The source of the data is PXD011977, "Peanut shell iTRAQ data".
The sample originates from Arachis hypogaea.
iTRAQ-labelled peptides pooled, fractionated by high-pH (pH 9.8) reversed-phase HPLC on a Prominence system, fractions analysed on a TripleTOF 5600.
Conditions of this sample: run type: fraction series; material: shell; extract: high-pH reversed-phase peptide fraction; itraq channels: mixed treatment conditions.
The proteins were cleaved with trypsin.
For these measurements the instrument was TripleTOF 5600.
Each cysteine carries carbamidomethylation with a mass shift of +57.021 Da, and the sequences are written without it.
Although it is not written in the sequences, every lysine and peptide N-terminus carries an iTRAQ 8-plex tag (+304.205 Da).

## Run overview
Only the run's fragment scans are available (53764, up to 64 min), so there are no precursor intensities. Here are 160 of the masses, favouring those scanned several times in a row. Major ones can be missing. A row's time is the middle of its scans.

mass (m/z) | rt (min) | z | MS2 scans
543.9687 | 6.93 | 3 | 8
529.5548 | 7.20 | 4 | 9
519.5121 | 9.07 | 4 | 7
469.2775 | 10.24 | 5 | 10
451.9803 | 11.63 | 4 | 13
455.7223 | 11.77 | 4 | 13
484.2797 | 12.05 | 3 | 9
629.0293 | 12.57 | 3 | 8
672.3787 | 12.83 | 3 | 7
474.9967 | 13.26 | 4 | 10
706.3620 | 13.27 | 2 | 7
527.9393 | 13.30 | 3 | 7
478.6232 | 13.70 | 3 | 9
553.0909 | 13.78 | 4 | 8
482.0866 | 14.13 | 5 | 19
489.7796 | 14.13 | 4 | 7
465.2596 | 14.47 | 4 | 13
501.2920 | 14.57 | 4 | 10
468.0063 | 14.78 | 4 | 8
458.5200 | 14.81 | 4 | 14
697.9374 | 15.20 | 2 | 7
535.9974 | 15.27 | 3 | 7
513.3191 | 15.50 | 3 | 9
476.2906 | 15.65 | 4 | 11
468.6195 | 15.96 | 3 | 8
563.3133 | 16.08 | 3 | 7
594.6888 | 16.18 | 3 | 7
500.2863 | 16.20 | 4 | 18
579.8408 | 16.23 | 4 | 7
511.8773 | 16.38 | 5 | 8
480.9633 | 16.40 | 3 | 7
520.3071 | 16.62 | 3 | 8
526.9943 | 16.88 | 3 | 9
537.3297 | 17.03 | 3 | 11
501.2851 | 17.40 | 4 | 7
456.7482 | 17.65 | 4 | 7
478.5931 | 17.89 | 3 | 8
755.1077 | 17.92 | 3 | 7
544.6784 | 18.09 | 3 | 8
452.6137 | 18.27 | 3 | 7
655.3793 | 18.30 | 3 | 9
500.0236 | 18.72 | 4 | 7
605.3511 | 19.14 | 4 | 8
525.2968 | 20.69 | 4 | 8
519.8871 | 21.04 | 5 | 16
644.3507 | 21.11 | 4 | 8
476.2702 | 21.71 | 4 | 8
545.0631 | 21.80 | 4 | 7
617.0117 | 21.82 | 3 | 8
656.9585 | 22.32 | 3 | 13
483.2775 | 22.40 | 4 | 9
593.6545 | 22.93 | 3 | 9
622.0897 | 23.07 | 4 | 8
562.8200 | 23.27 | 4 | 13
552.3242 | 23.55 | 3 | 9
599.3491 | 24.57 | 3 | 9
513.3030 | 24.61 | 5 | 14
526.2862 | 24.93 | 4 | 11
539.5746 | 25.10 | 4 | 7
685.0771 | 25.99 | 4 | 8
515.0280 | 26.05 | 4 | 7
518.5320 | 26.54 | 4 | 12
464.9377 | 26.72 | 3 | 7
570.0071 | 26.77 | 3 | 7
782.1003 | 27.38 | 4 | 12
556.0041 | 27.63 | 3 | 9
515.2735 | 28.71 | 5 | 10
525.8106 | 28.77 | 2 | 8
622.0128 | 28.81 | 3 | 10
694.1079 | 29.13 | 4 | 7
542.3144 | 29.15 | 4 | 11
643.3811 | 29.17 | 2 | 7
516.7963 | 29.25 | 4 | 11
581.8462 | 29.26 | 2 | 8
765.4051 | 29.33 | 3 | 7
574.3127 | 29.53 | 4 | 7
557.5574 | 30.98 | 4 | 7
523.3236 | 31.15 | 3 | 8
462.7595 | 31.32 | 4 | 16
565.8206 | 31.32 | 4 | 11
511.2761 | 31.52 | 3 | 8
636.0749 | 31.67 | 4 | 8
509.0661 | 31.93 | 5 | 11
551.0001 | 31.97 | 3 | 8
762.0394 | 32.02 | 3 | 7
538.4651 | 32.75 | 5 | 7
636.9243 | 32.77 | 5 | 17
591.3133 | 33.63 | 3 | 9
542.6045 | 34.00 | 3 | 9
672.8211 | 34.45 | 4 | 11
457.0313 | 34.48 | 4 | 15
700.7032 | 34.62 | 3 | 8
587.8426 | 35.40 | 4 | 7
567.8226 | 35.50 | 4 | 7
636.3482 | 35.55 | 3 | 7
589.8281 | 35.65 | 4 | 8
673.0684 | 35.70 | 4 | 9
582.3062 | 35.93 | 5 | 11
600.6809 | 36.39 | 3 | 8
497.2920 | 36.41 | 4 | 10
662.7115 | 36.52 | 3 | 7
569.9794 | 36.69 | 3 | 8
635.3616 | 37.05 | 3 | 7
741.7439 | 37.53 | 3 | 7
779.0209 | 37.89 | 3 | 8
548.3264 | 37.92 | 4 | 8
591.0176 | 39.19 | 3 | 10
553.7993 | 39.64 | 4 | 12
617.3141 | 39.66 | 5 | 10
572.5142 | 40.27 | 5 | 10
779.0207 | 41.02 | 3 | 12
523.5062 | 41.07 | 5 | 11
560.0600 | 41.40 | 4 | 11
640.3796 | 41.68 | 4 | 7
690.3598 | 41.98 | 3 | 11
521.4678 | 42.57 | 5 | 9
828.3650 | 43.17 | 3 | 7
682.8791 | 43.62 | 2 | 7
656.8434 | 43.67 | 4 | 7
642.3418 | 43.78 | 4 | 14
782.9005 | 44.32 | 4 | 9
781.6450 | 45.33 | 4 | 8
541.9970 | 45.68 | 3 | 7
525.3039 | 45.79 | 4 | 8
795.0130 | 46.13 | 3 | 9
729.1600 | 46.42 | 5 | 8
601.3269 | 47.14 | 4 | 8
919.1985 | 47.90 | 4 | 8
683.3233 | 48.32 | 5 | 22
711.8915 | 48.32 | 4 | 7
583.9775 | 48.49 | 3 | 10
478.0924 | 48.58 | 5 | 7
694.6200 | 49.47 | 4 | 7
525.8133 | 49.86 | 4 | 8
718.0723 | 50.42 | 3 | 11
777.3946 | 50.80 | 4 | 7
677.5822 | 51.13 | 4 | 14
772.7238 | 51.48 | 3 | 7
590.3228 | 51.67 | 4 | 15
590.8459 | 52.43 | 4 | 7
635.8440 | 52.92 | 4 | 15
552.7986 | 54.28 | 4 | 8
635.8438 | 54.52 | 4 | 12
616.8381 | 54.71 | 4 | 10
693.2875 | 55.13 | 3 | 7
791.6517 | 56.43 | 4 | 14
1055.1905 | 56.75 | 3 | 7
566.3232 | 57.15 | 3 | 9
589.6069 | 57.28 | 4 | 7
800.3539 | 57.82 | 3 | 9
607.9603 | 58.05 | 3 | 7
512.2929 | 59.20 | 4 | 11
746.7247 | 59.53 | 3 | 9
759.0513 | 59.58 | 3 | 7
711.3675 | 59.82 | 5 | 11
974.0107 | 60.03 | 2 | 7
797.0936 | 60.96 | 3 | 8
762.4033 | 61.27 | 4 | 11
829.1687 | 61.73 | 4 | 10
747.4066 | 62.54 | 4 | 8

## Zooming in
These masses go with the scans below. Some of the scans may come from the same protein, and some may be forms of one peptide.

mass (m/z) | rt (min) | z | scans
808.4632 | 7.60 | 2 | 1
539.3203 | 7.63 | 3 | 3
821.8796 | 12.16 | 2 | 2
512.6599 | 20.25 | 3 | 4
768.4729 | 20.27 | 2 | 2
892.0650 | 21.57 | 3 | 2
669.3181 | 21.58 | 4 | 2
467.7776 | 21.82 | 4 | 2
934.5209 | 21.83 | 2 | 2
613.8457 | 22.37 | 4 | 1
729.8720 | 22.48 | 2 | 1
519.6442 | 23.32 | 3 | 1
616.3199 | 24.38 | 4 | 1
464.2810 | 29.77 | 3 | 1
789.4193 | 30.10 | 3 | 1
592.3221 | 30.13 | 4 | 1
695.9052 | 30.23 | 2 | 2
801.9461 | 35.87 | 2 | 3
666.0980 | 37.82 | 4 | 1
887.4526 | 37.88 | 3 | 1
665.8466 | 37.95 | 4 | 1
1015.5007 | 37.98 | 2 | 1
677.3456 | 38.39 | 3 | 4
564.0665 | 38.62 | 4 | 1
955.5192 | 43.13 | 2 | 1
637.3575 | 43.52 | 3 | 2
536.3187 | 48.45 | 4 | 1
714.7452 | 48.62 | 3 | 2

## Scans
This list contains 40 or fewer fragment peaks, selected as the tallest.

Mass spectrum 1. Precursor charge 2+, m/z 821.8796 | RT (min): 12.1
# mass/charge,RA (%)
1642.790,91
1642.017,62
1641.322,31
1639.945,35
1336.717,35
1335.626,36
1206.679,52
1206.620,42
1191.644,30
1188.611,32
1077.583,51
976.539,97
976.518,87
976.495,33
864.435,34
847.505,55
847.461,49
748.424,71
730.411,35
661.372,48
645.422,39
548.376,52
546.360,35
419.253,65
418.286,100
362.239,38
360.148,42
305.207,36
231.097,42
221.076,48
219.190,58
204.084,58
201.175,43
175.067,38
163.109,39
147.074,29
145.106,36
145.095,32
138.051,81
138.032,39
Annotation: y2 (221.076), b2 (546.360), b3 (661.372), b4 (748.424), b6 (976.518), b7 (1077.583), b8 (1206.620), b4-H2O (730.411), b8-H2O (1188.611)
Plausible peptides:
- IQDSVETEESSD: 0.99
From: Sec16 Sec23-binding domain-containing protein (Ahy_A03g016018, A0A445E1Z9)

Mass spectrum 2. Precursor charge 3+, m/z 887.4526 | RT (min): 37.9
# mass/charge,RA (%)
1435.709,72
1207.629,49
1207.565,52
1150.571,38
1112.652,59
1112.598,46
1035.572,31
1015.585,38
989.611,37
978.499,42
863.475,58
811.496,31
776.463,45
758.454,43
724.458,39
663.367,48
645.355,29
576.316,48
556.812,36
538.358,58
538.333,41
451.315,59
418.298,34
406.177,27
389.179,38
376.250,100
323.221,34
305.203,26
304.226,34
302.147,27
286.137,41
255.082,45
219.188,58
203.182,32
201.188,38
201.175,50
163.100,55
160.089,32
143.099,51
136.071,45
Annotation: y1 (451.315), y2 (538.358), y4 (724.458), y5 (811.496), y7 (1015.585), y8 (1112.652), y8 2+ (556.812), b1 (376.250), b4 (663.367), b5 (776.463), b6 (863.475), b7 (978.499), b9 (1150.571), b10 (1207.565), b12 (1435.709), b4-H2O (645.355), b5-H2O (758.454)
Plausible peptides:
- AAESISDGDGIDIPGFSSVSK: 0.99
From: Glycosyltransferase (Ahy_B05g077196, A0A444Z4G9)

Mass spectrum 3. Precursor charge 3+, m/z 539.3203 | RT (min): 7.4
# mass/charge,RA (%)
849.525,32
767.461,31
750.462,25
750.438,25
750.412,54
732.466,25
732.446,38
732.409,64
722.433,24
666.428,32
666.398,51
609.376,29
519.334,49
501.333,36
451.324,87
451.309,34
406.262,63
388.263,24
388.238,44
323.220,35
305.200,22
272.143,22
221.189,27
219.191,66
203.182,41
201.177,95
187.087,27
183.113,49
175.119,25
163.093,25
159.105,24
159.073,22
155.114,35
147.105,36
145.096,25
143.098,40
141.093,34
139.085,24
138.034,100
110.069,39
Annotation: y1 (451.324), y3 (609.376), y3 2+ (305.200), y4 (666.398), y5 (767.461), b1 (406.262), b5 (750.438), b2-H2O (501.333), b5-H2O (732.409)
Plausible peptides:
- TISGSVTGGTK: 0.99
From: Enoyl reductase (ER) domain-containing protein (Ahy_B03g063325, A0A444ZWU7)

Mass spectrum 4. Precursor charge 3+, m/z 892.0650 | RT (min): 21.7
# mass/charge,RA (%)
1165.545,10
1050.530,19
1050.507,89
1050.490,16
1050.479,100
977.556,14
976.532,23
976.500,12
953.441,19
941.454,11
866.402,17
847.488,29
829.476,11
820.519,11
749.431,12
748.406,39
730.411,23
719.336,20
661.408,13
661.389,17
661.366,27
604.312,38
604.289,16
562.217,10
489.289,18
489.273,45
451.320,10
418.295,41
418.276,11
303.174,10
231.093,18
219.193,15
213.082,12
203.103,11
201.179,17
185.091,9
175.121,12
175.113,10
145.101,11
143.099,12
Annotation: y1 (175.121), y2 (303.174), y4 (489.273), y5 (604.312), y6 (719.336), y7 (866.402), y8 (953.441), y9 (1050.490), b1 (418.295), b3 (661.389), b4 (748.406), b5 (847.488), b6 (976.532), b4-H2O (730.411), b5-H2O (829.476), PS internal (185.091), PSFDD internal (562.217)
Plausible peptides:
- IQDSVETEESSDPSFDDSVQR: 0.99
From: Sec16 Sec23-binding domain-containing protein (Ahy_A03g016018, A0A445E1Z9)

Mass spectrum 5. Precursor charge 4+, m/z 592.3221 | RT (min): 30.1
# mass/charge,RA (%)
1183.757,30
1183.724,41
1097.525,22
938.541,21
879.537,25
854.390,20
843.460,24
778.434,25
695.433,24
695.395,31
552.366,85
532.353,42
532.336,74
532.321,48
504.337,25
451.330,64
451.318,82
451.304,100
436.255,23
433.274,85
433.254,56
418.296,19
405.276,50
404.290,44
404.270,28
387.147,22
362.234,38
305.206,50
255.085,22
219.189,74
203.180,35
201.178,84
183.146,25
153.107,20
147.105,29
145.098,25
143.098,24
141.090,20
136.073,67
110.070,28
Annotation: y1 (451.318), y2 (552.366), y6 (938.541), b1 (362.234), b2 (433.274), b3 (532.336), b4 (695.395), b5-H2O (778.434), a2 (405.276), a3 (504.337), immonium Y (136.073)
Plausible peptides:
- GAVYTFN[+0.9840]GVDVDGTITK: 0.55
- GAVYTFNGVDVDGTITK with an M+1 precursor: 0.35
Deamidation and a 13C precursor both add about 1 Da.
From: Enoyl reductase (ER) domain-containing protein (Ahy_B03g063325, A0A444ZWU7)

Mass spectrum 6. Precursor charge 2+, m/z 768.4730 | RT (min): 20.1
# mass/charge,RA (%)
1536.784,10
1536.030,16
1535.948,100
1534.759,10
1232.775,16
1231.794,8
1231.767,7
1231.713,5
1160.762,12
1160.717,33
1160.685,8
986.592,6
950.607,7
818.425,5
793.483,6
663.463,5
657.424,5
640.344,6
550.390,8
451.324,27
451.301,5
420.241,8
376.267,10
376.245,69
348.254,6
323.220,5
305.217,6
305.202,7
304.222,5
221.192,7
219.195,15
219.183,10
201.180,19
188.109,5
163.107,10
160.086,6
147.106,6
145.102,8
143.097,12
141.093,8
Annotation: y1 (451.324), y2 (550.390), y3 (663.463), y8 (1160.717), b1 (376.245), b4 (657.424), b7 (986.592), a1 (348.254)
Plausible peptides:
- APIAESLVK: 0.99
From: NADP-dependent glyceraldehyde-3-phosphate dehydrogenase (Ahy_A01g001353, A0A445ENB5)

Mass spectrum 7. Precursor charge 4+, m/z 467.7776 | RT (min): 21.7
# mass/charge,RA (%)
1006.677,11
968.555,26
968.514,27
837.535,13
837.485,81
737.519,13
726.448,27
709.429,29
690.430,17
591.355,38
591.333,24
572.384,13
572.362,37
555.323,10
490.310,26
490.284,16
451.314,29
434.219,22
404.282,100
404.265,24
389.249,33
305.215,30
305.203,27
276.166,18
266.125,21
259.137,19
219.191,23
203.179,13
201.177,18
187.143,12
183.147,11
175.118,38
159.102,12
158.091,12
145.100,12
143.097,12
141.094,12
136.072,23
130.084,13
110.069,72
Annotation: y1 (175.118), y2 (276.166), y3 (389.249), y5 (591.355), b1 (404.282), b3 (572.362), b4 (709.429), b5 (837.485), b6 (968.514), y1-NH3 (158.091), y2-NH3 (259.137), HQ internal (266.125), immonium H (110.069)
Plausible peptides:
- VPAHQMPIVTTLTR: 0.99
From: Sec16 Sec23-binding domain-containing protein (Ahy_A03g016018, A0A445E1Z9)

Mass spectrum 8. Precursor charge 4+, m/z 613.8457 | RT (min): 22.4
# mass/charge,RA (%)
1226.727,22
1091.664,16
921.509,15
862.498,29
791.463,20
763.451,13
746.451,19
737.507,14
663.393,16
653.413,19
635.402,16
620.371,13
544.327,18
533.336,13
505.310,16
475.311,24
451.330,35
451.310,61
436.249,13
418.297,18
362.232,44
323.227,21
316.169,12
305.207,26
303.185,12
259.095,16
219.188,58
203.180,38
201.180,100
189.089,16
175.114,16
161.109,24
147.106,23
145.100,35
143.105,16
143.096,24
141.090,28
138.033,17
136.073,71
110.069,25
Annotation: y1 (451.310), y3 (653.413), y7 (1091.664), b1 (362.232), b2 (475.311), b4 (663.393), b5 (791.463), b6 (862.498), y3-H2O (635.402)
Plausible peptides:
- GISTQAVNANTPILDTTK: 0.90
From: alpha-galactosidase (Ahy_B03g062306, A0A444ZU63)

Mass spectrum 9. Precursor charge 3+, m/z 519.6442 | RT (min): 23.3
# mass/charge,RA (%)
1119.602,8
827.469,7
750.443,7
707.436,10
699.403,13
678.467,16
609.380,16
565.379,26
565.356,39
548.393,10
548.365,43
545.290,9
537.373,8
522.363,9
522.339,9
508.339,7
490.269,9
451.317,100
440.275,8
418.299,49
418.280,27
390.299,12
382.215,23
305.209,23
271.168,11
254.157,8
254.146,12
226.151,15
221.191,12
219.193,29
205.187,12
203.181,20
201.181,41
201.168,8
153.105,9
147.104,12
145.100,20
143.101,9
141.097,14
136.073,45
Annotation: y1 (451.317), y2 (548.365), y4 (750.443), b1 (418.299), b2 (565.356), a1 (390.299), a2 (537.373), intact tag (305.209)
Plausible peptides:
- IFLEDSPK: 0.95
From: Glycosyltransferase (Ahy_B05g077196, A0A444Z4G9)

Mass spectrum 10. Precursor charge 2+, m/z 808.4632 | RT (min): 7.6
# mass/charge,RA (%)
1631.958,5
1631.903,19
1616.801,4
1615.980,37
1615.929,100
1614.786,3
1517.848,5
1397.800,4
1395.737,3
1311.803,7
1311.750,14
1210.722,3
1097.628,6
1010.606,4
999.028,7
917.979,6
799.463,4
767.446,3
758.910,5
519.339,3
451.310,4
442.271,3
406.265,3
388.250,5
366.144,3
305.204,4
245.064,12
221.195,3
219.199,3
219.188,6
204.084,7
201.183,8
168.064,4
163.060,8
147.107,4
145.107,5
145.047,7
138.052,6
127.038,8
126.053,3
Annotation: y1 (451.310), y5 (767.446), y9 (1097.628), b1 (406.265), b2 (519.339), p-H2O 2+ (799.463), p (1615.929)
Plausible peptides:
- TISGSVTGGTK: 0.90
From: Enoyl reductase (ER) domain-containing protein (Ahy_B03g063325, A0A444ZWU7)

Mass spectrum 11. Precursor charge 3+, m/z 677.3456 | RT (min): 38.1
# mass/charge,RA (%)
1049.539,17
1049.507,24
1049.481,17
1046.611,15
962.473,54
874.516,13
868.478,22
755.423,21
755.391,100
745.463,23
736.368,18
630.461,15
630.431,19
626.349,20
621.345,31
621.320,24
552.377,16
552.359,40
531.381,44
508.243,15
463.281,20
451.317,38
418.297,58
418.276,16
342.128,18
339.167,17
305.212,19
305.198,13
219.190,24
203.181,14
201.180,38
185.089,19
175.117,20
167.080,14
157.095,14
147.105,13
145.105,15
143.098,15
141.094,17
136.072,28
Annotation: y1 (175.117), y4 (508.243), y5 (621.345), y6 (736.368), y8 (962.473), y9 (1049.481), b2 (463.281), b3 (626.349), b4 (755.391), b5 (868.478), PED internal (342.128), intact tag (305.212)
Plausible peptides:
- GTYEIISPEDIGFER: 0.99
From: 2-isopropylmalate synthase (Ahy_B09g099473, A0A444XTV0)

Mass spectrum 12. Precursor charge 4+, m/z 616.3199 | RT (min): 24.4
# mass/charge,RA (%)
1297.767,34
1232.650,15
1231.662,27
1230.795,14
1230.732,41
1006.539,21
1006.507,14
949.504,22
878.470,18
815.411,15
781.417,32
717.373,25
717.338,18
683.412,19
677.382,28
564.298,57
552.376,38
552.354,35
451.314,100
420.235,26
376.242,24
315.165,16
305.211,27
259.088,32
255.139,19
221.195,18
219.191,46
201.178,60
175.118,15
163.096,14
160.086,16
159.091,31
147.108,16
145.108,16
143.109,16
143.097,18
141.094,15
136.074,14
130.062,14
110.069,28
Annotation: y1 (451.314), y2 (552.376), y3 (683.412), b1 (420.235), b3 (564.298), b4 (677.382), b7 (949.504), b8 (1006.507), p 2+ (1231.662)
Plausible peptides:
- DSGIGSQGITNSINMMTK: 0.90
From: NADP-dependent glyceraldehyde-3-phosphate dehydrogenase (Ahy_A01g001353, A0A445ENB5)

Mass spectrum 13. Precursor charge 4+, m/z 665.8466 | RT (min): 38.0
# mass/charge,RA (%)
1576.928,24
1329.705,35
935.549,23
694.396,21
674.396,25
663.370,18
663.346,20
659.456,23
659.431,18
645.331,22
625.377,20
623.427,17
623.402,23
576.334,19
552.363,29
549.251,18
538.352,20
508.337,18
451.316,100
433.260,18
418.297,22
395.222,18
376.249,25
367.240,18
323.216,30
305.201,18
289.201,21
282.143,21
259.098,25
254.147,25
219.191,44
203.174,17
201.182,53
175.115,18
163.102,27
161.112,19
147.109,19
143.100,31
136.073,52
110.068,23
Same neutral mass as scan 2, at another charge and at about the same time. Recurring here: scan 2's b1, b4, y1 and y2.
Annotation: y1 (451.316), y2 (538.352), b1 (376.249), b3 (576.334), b4 (663.370)
Plausible peptides:
- AAESISDGDGIDIPGFSSVSK: 0.90
From: Glycosyltransferase (Ahy_B05g077196, A0A444Z4G9)

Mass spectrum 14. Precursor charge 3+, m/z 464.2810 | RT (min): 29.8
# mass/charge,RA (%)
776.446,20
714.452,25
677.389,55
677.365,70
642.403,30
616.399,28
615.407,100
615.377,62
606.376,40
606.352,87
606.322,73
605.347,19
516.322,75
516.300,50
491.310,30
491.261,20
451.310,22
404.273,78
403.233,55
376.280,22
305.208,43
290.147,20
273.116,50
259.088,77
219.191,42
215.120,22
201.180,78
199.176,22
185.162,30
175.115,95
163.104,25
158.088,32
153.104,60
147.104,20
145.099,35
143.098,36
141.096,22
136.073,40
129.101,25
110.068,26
Annotation: y2 (290.147), y3 (403.233), y4 (516.322), y5 (615.377), y6 (714.452), b1 (404.273), b2 (491.310), b4 (677.389), b5 (776.446), y2-NH3 (273.116), a1 (376.280)
Plausible peptides:
- VSDAVVLIDR: 0.99
From: Uridine 5'-monophosphate synthase (Ahy_A08g040525, A0A445BZF6)

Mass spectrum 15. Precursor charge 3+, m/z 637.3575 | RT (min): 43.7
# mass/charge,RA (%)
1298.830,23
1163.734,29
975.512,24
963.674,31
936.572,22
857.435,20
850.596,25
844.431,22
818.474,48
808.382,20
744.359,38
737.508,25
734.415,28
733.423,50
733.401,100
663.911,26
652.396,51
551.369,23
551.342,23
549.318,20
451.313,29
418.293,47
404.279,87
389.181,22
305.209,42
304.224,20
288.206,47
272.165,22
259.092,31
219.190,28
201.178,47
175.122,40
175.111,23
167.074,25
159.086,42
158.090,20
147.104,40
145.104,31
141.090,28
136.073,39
Annotation: y1 (175.122), y5 (549.318), y7 (733.401), y9 (975.512), b1 (404.279), b2 (551.342), b3 (652.396), y1-NH3 (158.090), y8-H2O (844.431), b5-H2O (818.474), PSFG internal (389.181)
Plausible peptides:
- VFTPSVIEPSFGIGR: 0.99
From: Anticodon-binding domain-containing protein (Ahy_A04g017085, A0A445D9X3)

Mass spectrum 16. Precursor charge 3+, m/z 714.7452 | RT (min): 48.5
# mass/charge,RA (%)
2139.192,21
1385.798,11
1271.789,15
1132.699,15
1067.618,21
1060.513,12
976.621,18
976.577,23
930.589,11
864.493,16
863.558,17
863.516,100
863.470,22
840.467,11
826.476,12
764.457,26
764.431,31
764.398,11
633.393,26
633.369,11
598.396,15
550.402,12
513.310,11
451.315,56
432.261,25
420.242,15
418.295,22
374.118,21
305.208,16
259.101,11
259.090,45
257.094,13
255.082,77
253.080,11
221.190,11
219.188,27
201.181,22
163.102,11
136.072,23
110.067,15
Annotation: y1 (451.315), y5 (863.516), y5 2+ (432.261), y7 (1067.618), b1 (418.295), b4 (633.393), b5 (764.431), b7 (976.577)
Plausible peptides:
- ISGAMVLVGFPSEVK: 0.99
From: Enoyl reductase (ER) domain-containing protein (Ahy_B03g063325, A0A444ZWU7)

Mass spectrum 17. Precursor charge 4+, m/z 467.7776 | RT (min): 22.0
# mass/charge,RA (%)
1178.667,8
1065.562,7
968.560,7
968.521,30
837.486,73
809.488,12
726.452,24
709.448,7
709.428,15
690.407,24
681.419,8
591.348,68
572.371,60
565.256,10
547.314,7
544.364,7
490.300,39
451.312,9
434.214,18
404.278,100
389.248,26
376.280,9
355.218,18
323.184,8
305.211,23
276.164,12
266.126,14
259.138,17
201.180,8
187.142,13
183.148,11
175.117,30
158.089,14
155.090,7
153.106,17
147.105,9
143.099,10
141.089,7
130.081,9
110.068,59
Same precursor as scan 7 and at about the same time. The peaks in common include scan 7's b3, b4, b5, b6, y1, y2, y3 and y5.
Annotation: y1 (175.117), y2 (276.164), y3 (389.248), y4 (490.300), y5 (591.348), y6 (690.407), b1 (404.278), b3 (572.371), b4 (709.428), b4 2+ (355.218), b5 (837.486), b6 (968.521), b7 (1065.562), b8 (1178.667), y1-NH3 (158.089), y2-NH3 (259.138), a1 (376.280), a5 (809.488), HQ internal (266.126), PAHQ internal (434.214), PAHQM internal (565.256), intact tag (305.211)
Plausible peptides:
- VPAHQMPIVTTLTR: 0.99
From: Sec16 Sec23-binding domain-containing protein (Ahy_A03g016018, A0A445E1Z9)

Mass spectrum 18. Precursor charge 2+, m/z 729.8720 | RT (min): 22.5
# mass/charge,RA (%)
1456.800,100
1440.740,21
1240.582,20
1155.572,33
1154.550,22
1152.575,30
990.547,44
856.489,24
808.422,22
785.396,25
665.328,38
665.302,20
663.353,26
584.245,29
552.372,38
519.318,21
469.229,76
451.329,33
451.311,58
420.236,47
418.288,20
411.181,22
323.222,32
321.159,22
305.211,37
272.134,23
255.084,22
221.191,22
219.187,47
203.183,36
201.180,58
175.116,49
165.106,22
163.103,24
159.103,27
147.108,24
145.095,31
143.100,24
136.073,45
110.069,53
Annotation: y1 (175.116), y3 (469.229), y4 (584.245), b1 (420.236), b2 (519.318), b4 (663.353), b7 (990.547), y2-NH3 (321.159), immonium Y (136.073), intact tag (305.211)
Plausible peptides:
- DVSGLVN[+0.9840]MYR: 0.95
From: alpha-galactosidase (Ahy_B03g062306, A0A444ZU63)

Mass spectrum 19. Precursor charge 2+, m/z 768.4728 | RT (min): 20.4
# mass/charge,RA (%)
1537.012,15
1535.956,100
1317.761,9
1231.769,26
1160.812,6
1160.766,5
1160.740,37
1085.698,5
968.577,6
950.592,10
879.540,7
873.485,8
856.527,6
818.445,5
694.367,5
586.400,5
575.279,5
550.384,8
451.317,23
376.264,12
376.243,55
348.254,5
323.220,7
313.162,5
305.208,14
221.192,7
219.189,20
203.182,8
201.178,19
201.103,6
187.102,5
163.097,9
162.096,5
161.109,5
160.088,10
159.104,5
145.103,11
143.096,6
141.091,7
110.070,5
The same precursor as scan 6 and at about the same time. Recurring here: that scan's b1, y1, y2 and y8.
Annotation: y1 (451.317), y2 (550.384), y5 (879.540), y6 (950.592), y8 (1160.740), b1 (376.243), b6 (873.485), b7-H2O (968.577), a1 (348.254), p (1535.956)
Plausible peptides:
- APIAESLVK: 0.99
From: NADP-dependent glyceraldehyde-3-phosphate dehydrogenase (Ahy_A01g001353, A0A445ENB5)

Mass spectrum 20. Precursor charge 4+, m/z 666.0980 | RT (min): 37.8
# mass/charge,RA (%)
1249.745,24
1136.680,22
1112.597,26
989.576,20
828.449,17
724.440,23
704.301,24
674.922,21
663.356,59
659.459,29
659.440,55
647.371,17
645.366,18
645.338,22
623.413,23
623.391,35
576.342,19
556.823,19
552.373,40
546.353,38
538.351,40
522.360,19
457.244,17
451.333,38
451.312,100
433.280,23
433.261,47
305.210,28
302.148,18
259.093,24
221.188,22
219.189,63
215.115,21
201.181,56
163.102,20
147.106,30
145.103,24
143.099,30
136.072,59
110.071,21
Annotation: y1 (451.312), y2 (538.351), y4 (724.440), y8 (1112.597), y8 2+ (556.823), b4 (663.356), b4-H2O (645.338), PGF internal (302.148), intact tag (305.210)
Plausible peptides:
- AAESISDGDGIDIPGFSSVSK with an M+1 precursor: 0.90
From: Glycosyltransferase (Ahy_B05g077196, A0A444Z4G9)

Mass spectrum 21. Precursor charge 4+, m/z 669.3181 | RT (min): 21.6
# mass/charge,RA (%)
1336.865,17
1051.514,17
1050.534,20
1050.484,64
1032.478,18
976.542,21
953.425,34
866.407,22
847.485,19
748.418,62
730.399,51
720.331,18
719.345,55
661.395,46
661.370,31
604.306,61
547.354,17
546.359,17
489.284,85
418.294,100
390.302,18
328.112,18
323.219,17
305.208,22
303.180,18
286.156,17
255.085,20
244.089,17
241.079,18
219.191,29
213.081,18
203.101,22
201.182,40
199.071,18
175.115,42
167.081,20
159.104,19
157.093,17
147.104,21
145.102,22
The same neutral mass as scan 4, in a different charge state and at about the same time. The peaks in common include that scan's b6, y2, y4, y5, y6, y7, y8 and y9.
Annotation: y2 (303.180), y4 (489.284), y5 (604.306), y6 (719.345), y7 (866.407), y8 (953.425), y9 (1050.484), b1 (418.294), b2 (546.359), b3 (661.370), b4 (748.418), b5 (847.485), b6 (976.542), y2-NH3 (286.156), y9-H2O (1032.478), b4-H2O (730.399), a1 (390.302)
Plausible peptides:
- IQDSVETEESSDPSFDDSVQR: 0.99
From: Sec16 Sec23-binding domain-containing protein (Ahy_A03g016018, A0A445E1Z9)

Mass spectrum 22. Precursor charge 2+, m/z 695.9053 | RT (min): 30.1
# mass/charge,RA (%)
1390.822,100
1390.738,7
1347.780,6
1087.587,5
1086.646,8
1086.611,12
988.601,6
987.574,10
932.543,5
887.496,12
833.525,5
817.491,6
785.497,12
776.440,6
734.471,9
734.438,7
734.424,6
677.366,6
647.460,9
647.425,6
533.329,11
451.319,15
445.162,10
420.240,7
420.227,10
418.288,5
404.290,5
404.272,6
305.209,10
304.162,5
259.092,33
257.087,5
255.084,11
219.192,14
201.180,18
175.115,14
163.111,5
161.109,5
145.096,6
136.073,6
Annotation: y7 (785.497), b4 (677.366), b5 (776.440), b7 (988.601), p (1390.822)
Plausible peptides:
- VSDAVVLIDR: 0.90
From: Uridine 5'-monophosphate synthase (Ahy_A08g040525, A0A445BZF6)

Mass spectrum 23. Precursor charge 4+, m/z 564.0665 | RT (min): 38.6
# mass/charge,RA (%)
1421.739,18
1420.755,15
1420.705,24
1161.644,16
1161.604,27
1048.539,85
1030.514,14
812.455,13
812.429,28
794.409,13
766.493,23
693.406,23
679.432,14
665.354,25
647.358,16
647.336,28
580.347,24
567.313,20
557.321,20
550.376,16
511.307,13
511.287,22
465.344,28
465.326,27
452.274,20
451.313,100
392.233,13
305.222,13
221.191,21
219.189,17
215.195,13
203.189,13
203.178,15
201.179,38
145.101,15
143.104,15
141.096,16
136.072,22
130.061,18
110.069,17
Annotation: y1 (451.313), y2 (550.376), b1 (452.274), b7 (1048.539), b8 (1161.604), b11 (1420.705), b7-H2O (1030.514), immonium H (110.069)
Plausible peptides:
- FISGHSDIMAGVLAVK: 0.90
From: Cystathionine beta-lyase, chloroplastic (Ahy_A06g026877, A0A445CM19)

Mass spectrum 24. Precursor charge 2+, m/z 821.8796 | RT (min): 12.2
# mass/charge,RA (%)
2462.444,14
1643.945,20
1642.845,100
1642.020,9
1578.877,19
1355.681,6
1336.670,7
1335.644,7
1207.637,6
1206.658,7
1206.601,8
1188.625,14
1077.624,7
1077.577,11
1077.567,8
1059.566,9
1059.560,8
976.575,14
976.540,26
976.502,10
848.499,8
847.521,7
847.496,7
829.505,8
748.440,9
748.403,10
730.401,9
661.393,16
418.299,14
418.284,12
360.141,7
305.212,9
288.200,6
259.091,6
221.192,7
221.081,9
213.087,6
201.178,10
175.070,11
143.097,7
The same precursor as scan 1 and at about the same time. The peaks in common include that scan's b6, b7, b8 and y2.
Annotation: y2 (221.081), b1 (418.299), b3 (661.393), b4 (748.403), b5 (847.496), b6 (976.540), b7 (1077.577), b8 (1206.601), b9 (1335.644), b4-H2O (730.401), b7-H2O (1059.560), b8-H2O (1188.625), ETE internal (360.141), intact tag (305.212), b5 iso1 (848.499)
Plausible peptides:
- IQDSVETEESSD: 0.99
From: Sec16 Sec23-binding domain-containing protein (Ahy_A03g016018, A0A445E1Z9)

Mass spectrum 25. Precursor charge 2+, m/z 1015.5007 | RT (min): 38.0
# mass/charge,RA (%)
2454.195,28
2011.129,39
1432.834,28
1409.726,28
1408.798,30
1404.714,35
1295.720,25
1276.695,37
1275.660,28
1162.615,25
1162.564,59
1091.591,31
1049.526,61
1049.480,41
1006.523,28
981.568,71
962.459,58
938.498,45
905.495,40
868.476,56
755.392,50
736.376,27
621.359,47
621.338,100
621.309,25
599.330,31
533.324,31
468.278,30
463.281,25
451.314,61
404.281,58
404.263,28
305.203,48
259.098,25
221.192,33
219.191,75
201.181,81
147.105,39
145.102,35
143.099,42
The same neutral mass as scan 11, in a different charge state and at about the same time. Recurring here: that scan's b2, b4, b5, y5, y6, y8 and y9.
Annotation: y5 (621.338), y6 (736.376), y8 (962.459), y9 (1049.480), y10 (1162.564), y11 (1275.660), y12 (1404.714), b2 (463.281), b4 (755.392), b5 (868.476), b6 (981.568), b10 (1409.726), b9-H2O (1276.695), p-H2O 2+ (1006.523)
Plausible peptides:
- GTYEIISPEDIGFER: 0.99
From: 2-isopropylmalate synthase (Ahy_B09g099473, A0A444XTV0)

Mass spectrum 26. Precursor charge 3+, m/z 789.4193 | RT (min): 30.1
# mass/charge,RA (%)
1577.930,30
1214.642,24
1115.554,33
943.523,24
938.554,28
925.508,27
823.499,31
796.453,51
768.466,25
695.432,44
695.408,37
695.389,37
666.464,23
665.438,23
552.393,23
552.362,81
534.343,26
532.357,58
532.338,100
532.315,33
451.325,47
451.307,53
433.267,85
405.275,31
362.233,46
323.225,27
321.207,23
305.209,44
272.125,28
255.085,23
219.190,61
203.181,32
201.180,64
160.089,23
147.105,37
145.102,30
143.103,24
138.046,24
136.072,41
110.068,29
Annotation: y1 (451.325), y2 (552.362), y3 (665.438), y6 (938.554), b1 (362.233), b2 (433.267), b3 (532.338), b4 (695.408), b5 (796.453), b6 (943.523), b8 (1115.554), b9 (1214.642), b6-H2O (925.508), a2 (405.275), N[+0.9840]GV internal (272.125)
Plausible peptides:
- GAVYTFN[+0.9840]GVDVDGTITK: 0.95
From: Enoyl reductase (ER) domain-containing protein (Ahy_B03g063325, A0A444ZWU7)

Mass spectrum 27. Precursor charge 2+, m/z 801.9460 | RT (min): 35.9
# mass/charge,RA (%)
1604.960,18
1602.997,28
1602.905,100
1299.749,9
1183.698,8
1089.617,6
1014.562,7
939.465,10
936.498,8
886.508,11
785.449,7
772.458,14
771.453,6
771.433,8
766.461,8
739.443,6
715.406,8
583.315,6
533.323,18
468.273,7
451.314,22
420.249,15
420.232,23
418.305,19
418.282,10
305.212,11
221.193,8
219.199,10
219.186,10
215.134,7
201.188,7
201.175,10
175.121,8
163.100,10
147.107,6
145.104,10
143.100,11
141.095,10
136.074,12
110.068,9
Annotation: y1 (175.121), y7 (771.433), b1 (420.232), b2 (533.323), b8 (1089.617), b10 (1299.749), y5-H2O (583.315), p (1602.905), intact tag (305.212)
Plausible peptides:
- DLLADGLSPLER: 0.99
From: UDENN domain-containing protein (Ahy_B03g065924, A0A445A2X0)

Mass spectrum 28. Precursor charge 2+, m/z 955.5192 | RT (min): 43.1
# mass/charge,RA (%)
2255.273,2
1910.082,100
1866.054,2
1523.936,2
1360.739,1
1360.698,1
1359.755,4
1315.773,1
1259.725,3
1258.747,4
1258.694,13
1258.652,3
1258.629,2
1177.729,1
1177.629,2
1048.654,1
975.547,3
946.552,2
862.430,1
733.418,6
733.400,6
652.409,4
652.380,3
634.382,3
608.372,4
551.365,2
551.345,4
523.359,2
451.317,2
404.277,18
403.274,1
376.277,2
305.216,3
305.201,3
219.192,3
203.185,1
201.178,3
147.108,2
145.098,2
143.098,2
The same neutral mass as scan 15, in a different charge state. Recurring here: scan 15's b1, b2, b3 and y7.
Annotation: y7 (733.400), y8 (862.430), y12 (1258.694), b1 (404.277), b2 (551.345), b3 (652.409), b7 (1048.654), b3-H2O (634.382), a2 (523.359), p (1910.082)
Plausible peptides:
- VFTPSVIEPSFGIGR: 0.90
From: Anticodon-binding domain-containing protein (Ahy_A04g017085, A0A445D9X3)

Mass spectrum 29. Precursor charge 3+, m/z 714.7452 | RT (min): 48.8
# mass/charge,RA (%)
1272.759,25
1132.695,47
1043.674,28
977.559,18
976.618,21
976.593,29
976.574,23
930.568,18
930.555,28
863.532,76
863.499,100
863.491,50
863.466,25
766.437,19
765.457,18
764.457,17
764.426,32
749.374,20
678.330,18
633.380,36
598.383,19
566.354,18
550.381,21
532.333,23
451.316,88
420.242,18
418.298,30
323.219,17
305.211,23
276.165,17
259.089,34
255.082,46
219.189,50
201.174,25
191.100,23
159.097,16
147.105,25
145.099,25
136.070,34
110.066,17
The same precursor as scan 16 and at about the same time. The peaks in common include that scan's b1, b4, b5, b7 and y1.
Annotation: y1 (451.316), y2 (550.381), b1 (418.298), b4 (633.380), b5 (764.426), b6 (863.499), b7 (976.574), intact tag (305.211)
Plausible peptides:
- ISGAMVLVGFPSEVK: 0.99
From: Enoyl reductase (ER) domain-containing protein (Ahy_B03g063325, A0A444ZWU7)

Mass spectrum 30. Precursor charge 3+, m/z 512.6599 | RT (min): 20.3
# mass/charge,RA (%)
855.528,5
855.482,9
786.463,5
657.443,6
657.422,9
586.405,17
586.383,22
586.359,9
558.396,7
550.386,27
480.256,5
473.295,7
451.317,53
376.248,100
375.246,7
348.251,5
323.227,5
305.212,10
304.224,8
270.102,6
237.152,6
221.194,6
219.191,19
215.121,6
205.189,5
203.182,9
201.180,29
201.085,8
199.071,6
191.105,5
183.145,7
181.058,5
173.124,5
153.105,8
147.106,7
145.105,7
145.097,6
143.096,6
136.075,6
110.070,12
The same neutral mass as scan 6, in a different charge state and at about the same time. Recurring here: that scan's b1, b4, y1 and y2.
Annotation: y1 (451.317), y2 (550.386), b1 (376.248), b3 (586.383), b4 (657.422), b5 (786.463), b6-H2O (855.482), a1 (348.251), AE internal (201.085), intact tag (305.212)
Plausible peptides:
- APIAESLVK: 0.99
From: NADP-dependent glyceraldehyde-3-phosphate dehydrogenase (Ahy_A01g001353, A0A445ENB5)

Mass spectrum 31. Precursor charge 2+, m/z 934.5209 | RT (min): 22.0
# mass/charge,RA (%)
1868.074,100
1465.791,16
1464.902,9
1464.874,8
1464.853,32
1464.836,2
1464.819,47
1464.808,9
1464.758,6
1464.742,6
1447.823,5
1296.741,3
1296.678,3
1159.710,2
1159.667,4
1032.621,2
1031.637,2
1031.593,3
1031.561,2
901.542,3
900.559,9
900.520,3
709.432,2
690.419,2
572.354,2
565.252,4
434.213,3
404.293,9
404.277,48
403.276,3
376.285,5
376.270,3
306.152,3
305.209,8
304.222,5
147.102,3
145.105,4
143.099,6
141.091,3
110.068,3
Same neutral mass as scan 17, in a different charge state and at about the same time. Shared peaks include that scan's b1, b4 and y6.
Annotation: y6 (690.419), y8 (900.559), y9 (1031.593), y10 (1159.667), y11 (1296.741), y13 (1464.808), b1 (404.277), b4 (709.432), a1 (376.285), p (1868.074)
Plausible peptides:
- VPAHQMPIVTTLTR: 0.90
From: Sec16 Sec23-binding domain-containing protein (Ahy_A03g016018, A0A445E1Z9)

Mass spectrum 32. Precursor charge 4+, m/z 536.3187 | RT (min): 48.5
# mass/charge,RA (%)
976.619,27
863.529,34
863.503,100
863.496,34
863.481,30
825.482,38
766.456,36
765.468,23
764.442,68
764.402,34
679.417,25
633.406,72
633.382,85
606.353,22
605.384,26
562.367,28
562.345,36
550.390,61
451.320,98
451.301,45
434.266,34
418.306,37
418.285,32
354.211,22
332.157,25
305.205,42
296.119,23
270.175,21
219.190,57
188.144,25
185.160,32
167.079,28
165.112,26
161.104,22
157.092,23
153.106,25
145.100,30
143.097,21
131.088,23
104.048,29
Same neutral mass as scan 16, in a different charge state and at about the same time. Recurring here: scan 16's b4, b5, y1 and y5.
Annotation: y1 (451.320), y2 (550.390), y3 (679.417), y4 (766.456), y5 (863.503), b3 (562.345), b4 (633.382), b5 (764.442), b6 (863.496), FPS internal (332.157)
Plausible peptides:
- ISGAMVLVGFPSEVK: 0.99
From: Enoyl reductase (ER) domain-containing protein (Ahy_B03g063325, A0A444ZWU7)

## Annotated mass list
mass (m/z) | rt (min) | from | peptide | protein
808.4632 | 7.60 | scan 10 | TISGSVTGGTK | Enoyl reductase (ER) domain-containing protein (A0A444ZWU7)
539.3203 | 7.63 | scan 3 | TISGSVTGGTK | Enoyl reductase (ER) domain-containing protein (A0A444ZWU7)
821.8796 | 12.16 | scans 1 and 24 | IQDSVETEESSD | Sec16 Sec23-binding domain-containing protein (A0A445E1Z9)
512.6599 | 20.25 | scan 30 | APIAESLVK | NADP-dependent glyceraldehyde-3-phosphate dehydrogenase (A0A445ENB5)
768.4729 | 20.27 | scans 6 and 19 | APIAESLVK | NADP-dependent glyceraldehyde-3-phosphate dehydrogenase (A0A445ENB5)
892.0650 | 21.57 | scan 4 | IQDSVETEESSDPSFDDSVQR | Sec16 Sec23-binding domain-containing protein (A0A445E1Z9)
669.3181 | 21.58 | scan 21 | IQDSVETEESSDPSFDDSVQR | Sec16 Sec23-binding domain-containing protein (A0A445E1Z9)
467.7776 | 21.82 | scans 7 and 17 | VPAHQMPIVTTLTR | Sec16 Sec23-binding domain-containing protein (A0A445E1Z9)
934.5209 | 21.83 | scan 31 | VPAHQMPIVTTLTR | Sec16 Sec23-binding domain-containing protein (A0A445E1Z9)
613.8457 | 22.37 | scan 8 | GISTQAVNANTPILDTTK | alpha-galactosidase (A0A444ZU63)
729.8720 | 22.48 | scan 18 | DVSGLVN[+0.9840]MYR | alpha-galactosidase (A0A444ZU63)
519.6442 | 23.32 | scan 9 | IFLEDSPK | Glycosyltransferase (A0A444Z4G9)
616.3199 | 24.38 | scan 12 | DSGIGSQGITNSINMMTK | NADP-dependent glyceraldehyde-3-phosphate dehydrogenase (A0A445ENB5)
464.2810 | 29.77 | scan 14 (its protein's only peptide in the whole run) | VSDAVVLIDR | Uridine 5'-monophosphate synthase (A0A445BZF6) (rests on one peptide)
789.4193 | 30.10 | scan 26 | GAVYTFN[+0.9840]GVDVDGTITK | Enoyl reductase (ER) domain-containing protein (A0A444ZWU7)
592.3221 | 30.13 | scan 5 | GAVYTFN[+0.9840]GVDVDGTITK (uncertain) | Enoyl reductase (ER) domain-containing protein (A0A444ZWU7)
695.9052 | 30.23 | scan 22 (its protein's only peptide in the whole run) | VSDAVVLIDR | Uridine 5'-monophosphate synthase (A0A445BZF6) (rests on one peptide)
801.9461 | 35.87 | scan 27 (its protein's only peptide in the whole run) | DLLADGLSPLER | UDENN domain-containing protein (A0A445A2X0) (rests on one peptide)
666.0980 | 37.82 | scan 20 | AAESISDGDGIDIPGFSSVSK with an M+1 precursor | Glycosyltransferase (A0A444Z4G9)
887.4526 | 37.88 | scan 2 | AAESISDGDGIDIPGFSSVSK | Glycosyltransferase (A0A444Z4G9)
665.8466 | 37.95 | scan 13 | AAESISDGDGIDIPGFSSVSK | Glycosyltransferase (A0A444Z4G9)
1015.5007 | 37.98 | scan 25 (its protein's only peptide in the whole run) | GTYEIISPEDIGFER | 2-isopropylmalate synthase (A0A444XTV0) (rests on one peptide)
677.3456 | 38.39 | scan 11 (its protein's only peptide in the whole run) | GTYEIISPEDIGFER | 2-isopropylmalate synthase (A0A444XTV0) (rests on one peptide)
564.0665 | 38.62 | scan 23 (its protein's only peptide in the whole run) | FISGHSDIMAGVLAVK | Cystathionine beta-lyase, chloroplastic (A0A445CM19) (rests on one peptide)
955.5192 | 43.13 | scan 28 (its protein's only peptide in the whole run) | VFTPSVIEPSFGIGR | Anticodon-binding domain-containing protein (A0A445D9X3) (rests on one peptide)
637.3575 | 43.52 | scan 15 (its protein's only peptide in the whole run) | VFTPSVIEPSFGIGR | Anticodon-binding domain-containing protein (A0A445D9X3) (rests on one peptide)
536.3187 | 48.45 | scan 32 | ISGAMVLVGFPSEVK | Enoyl reductase (ER) domain-containing protein (A0A444ZWU7)
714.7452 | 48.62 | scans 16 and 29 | ISGAMVLVGFPSEVK | Enoyl reductase (ER) domain-containing protein (A0A444ZWU7)

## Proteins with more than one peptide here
- Scans 1, 4, 7, 17, 21, 24 and 31: 3 peptides of Sec16 Sec23-binding domain-containing protein (Ahy_A03g016018, A0A445E1Z9). These scans cover residues 548-568 and 1005-1018 of its 1117 residues.
- Scans 2, 9, 13 and 20: 2 peptides of Glycosyltransferase (Ahy_B05g077196, A0A444Z4G9). These scans cover residues 154-174 and 191-198 of its 463 residues.
- Scans 3, 5, 10, 16, 26, 29 and 32: 3 peptides of Enoyl reductase (ER) domain-containing protein (Ahy_B03g063325, A0A444ZWU7). These scans cover residues 190-206, 341-355 and 367-377 of its 428 residues.
- Scans 6, 12, 19 and 30: 2 peptides of NADP-dependent glyceraldehyde-3-phosphate dehydrogenase (Ahy_A01g001353, A0A445ENB5). These scans cover residues 93-101 and 463-480 of its 496 residues.
- Scans 8 and 18: 2 peptides of alpha-galactosidase (Ahy_B03g062306, A0A444ZU63). These scans cover residues 175-192 and 297-306 of its 630 residues.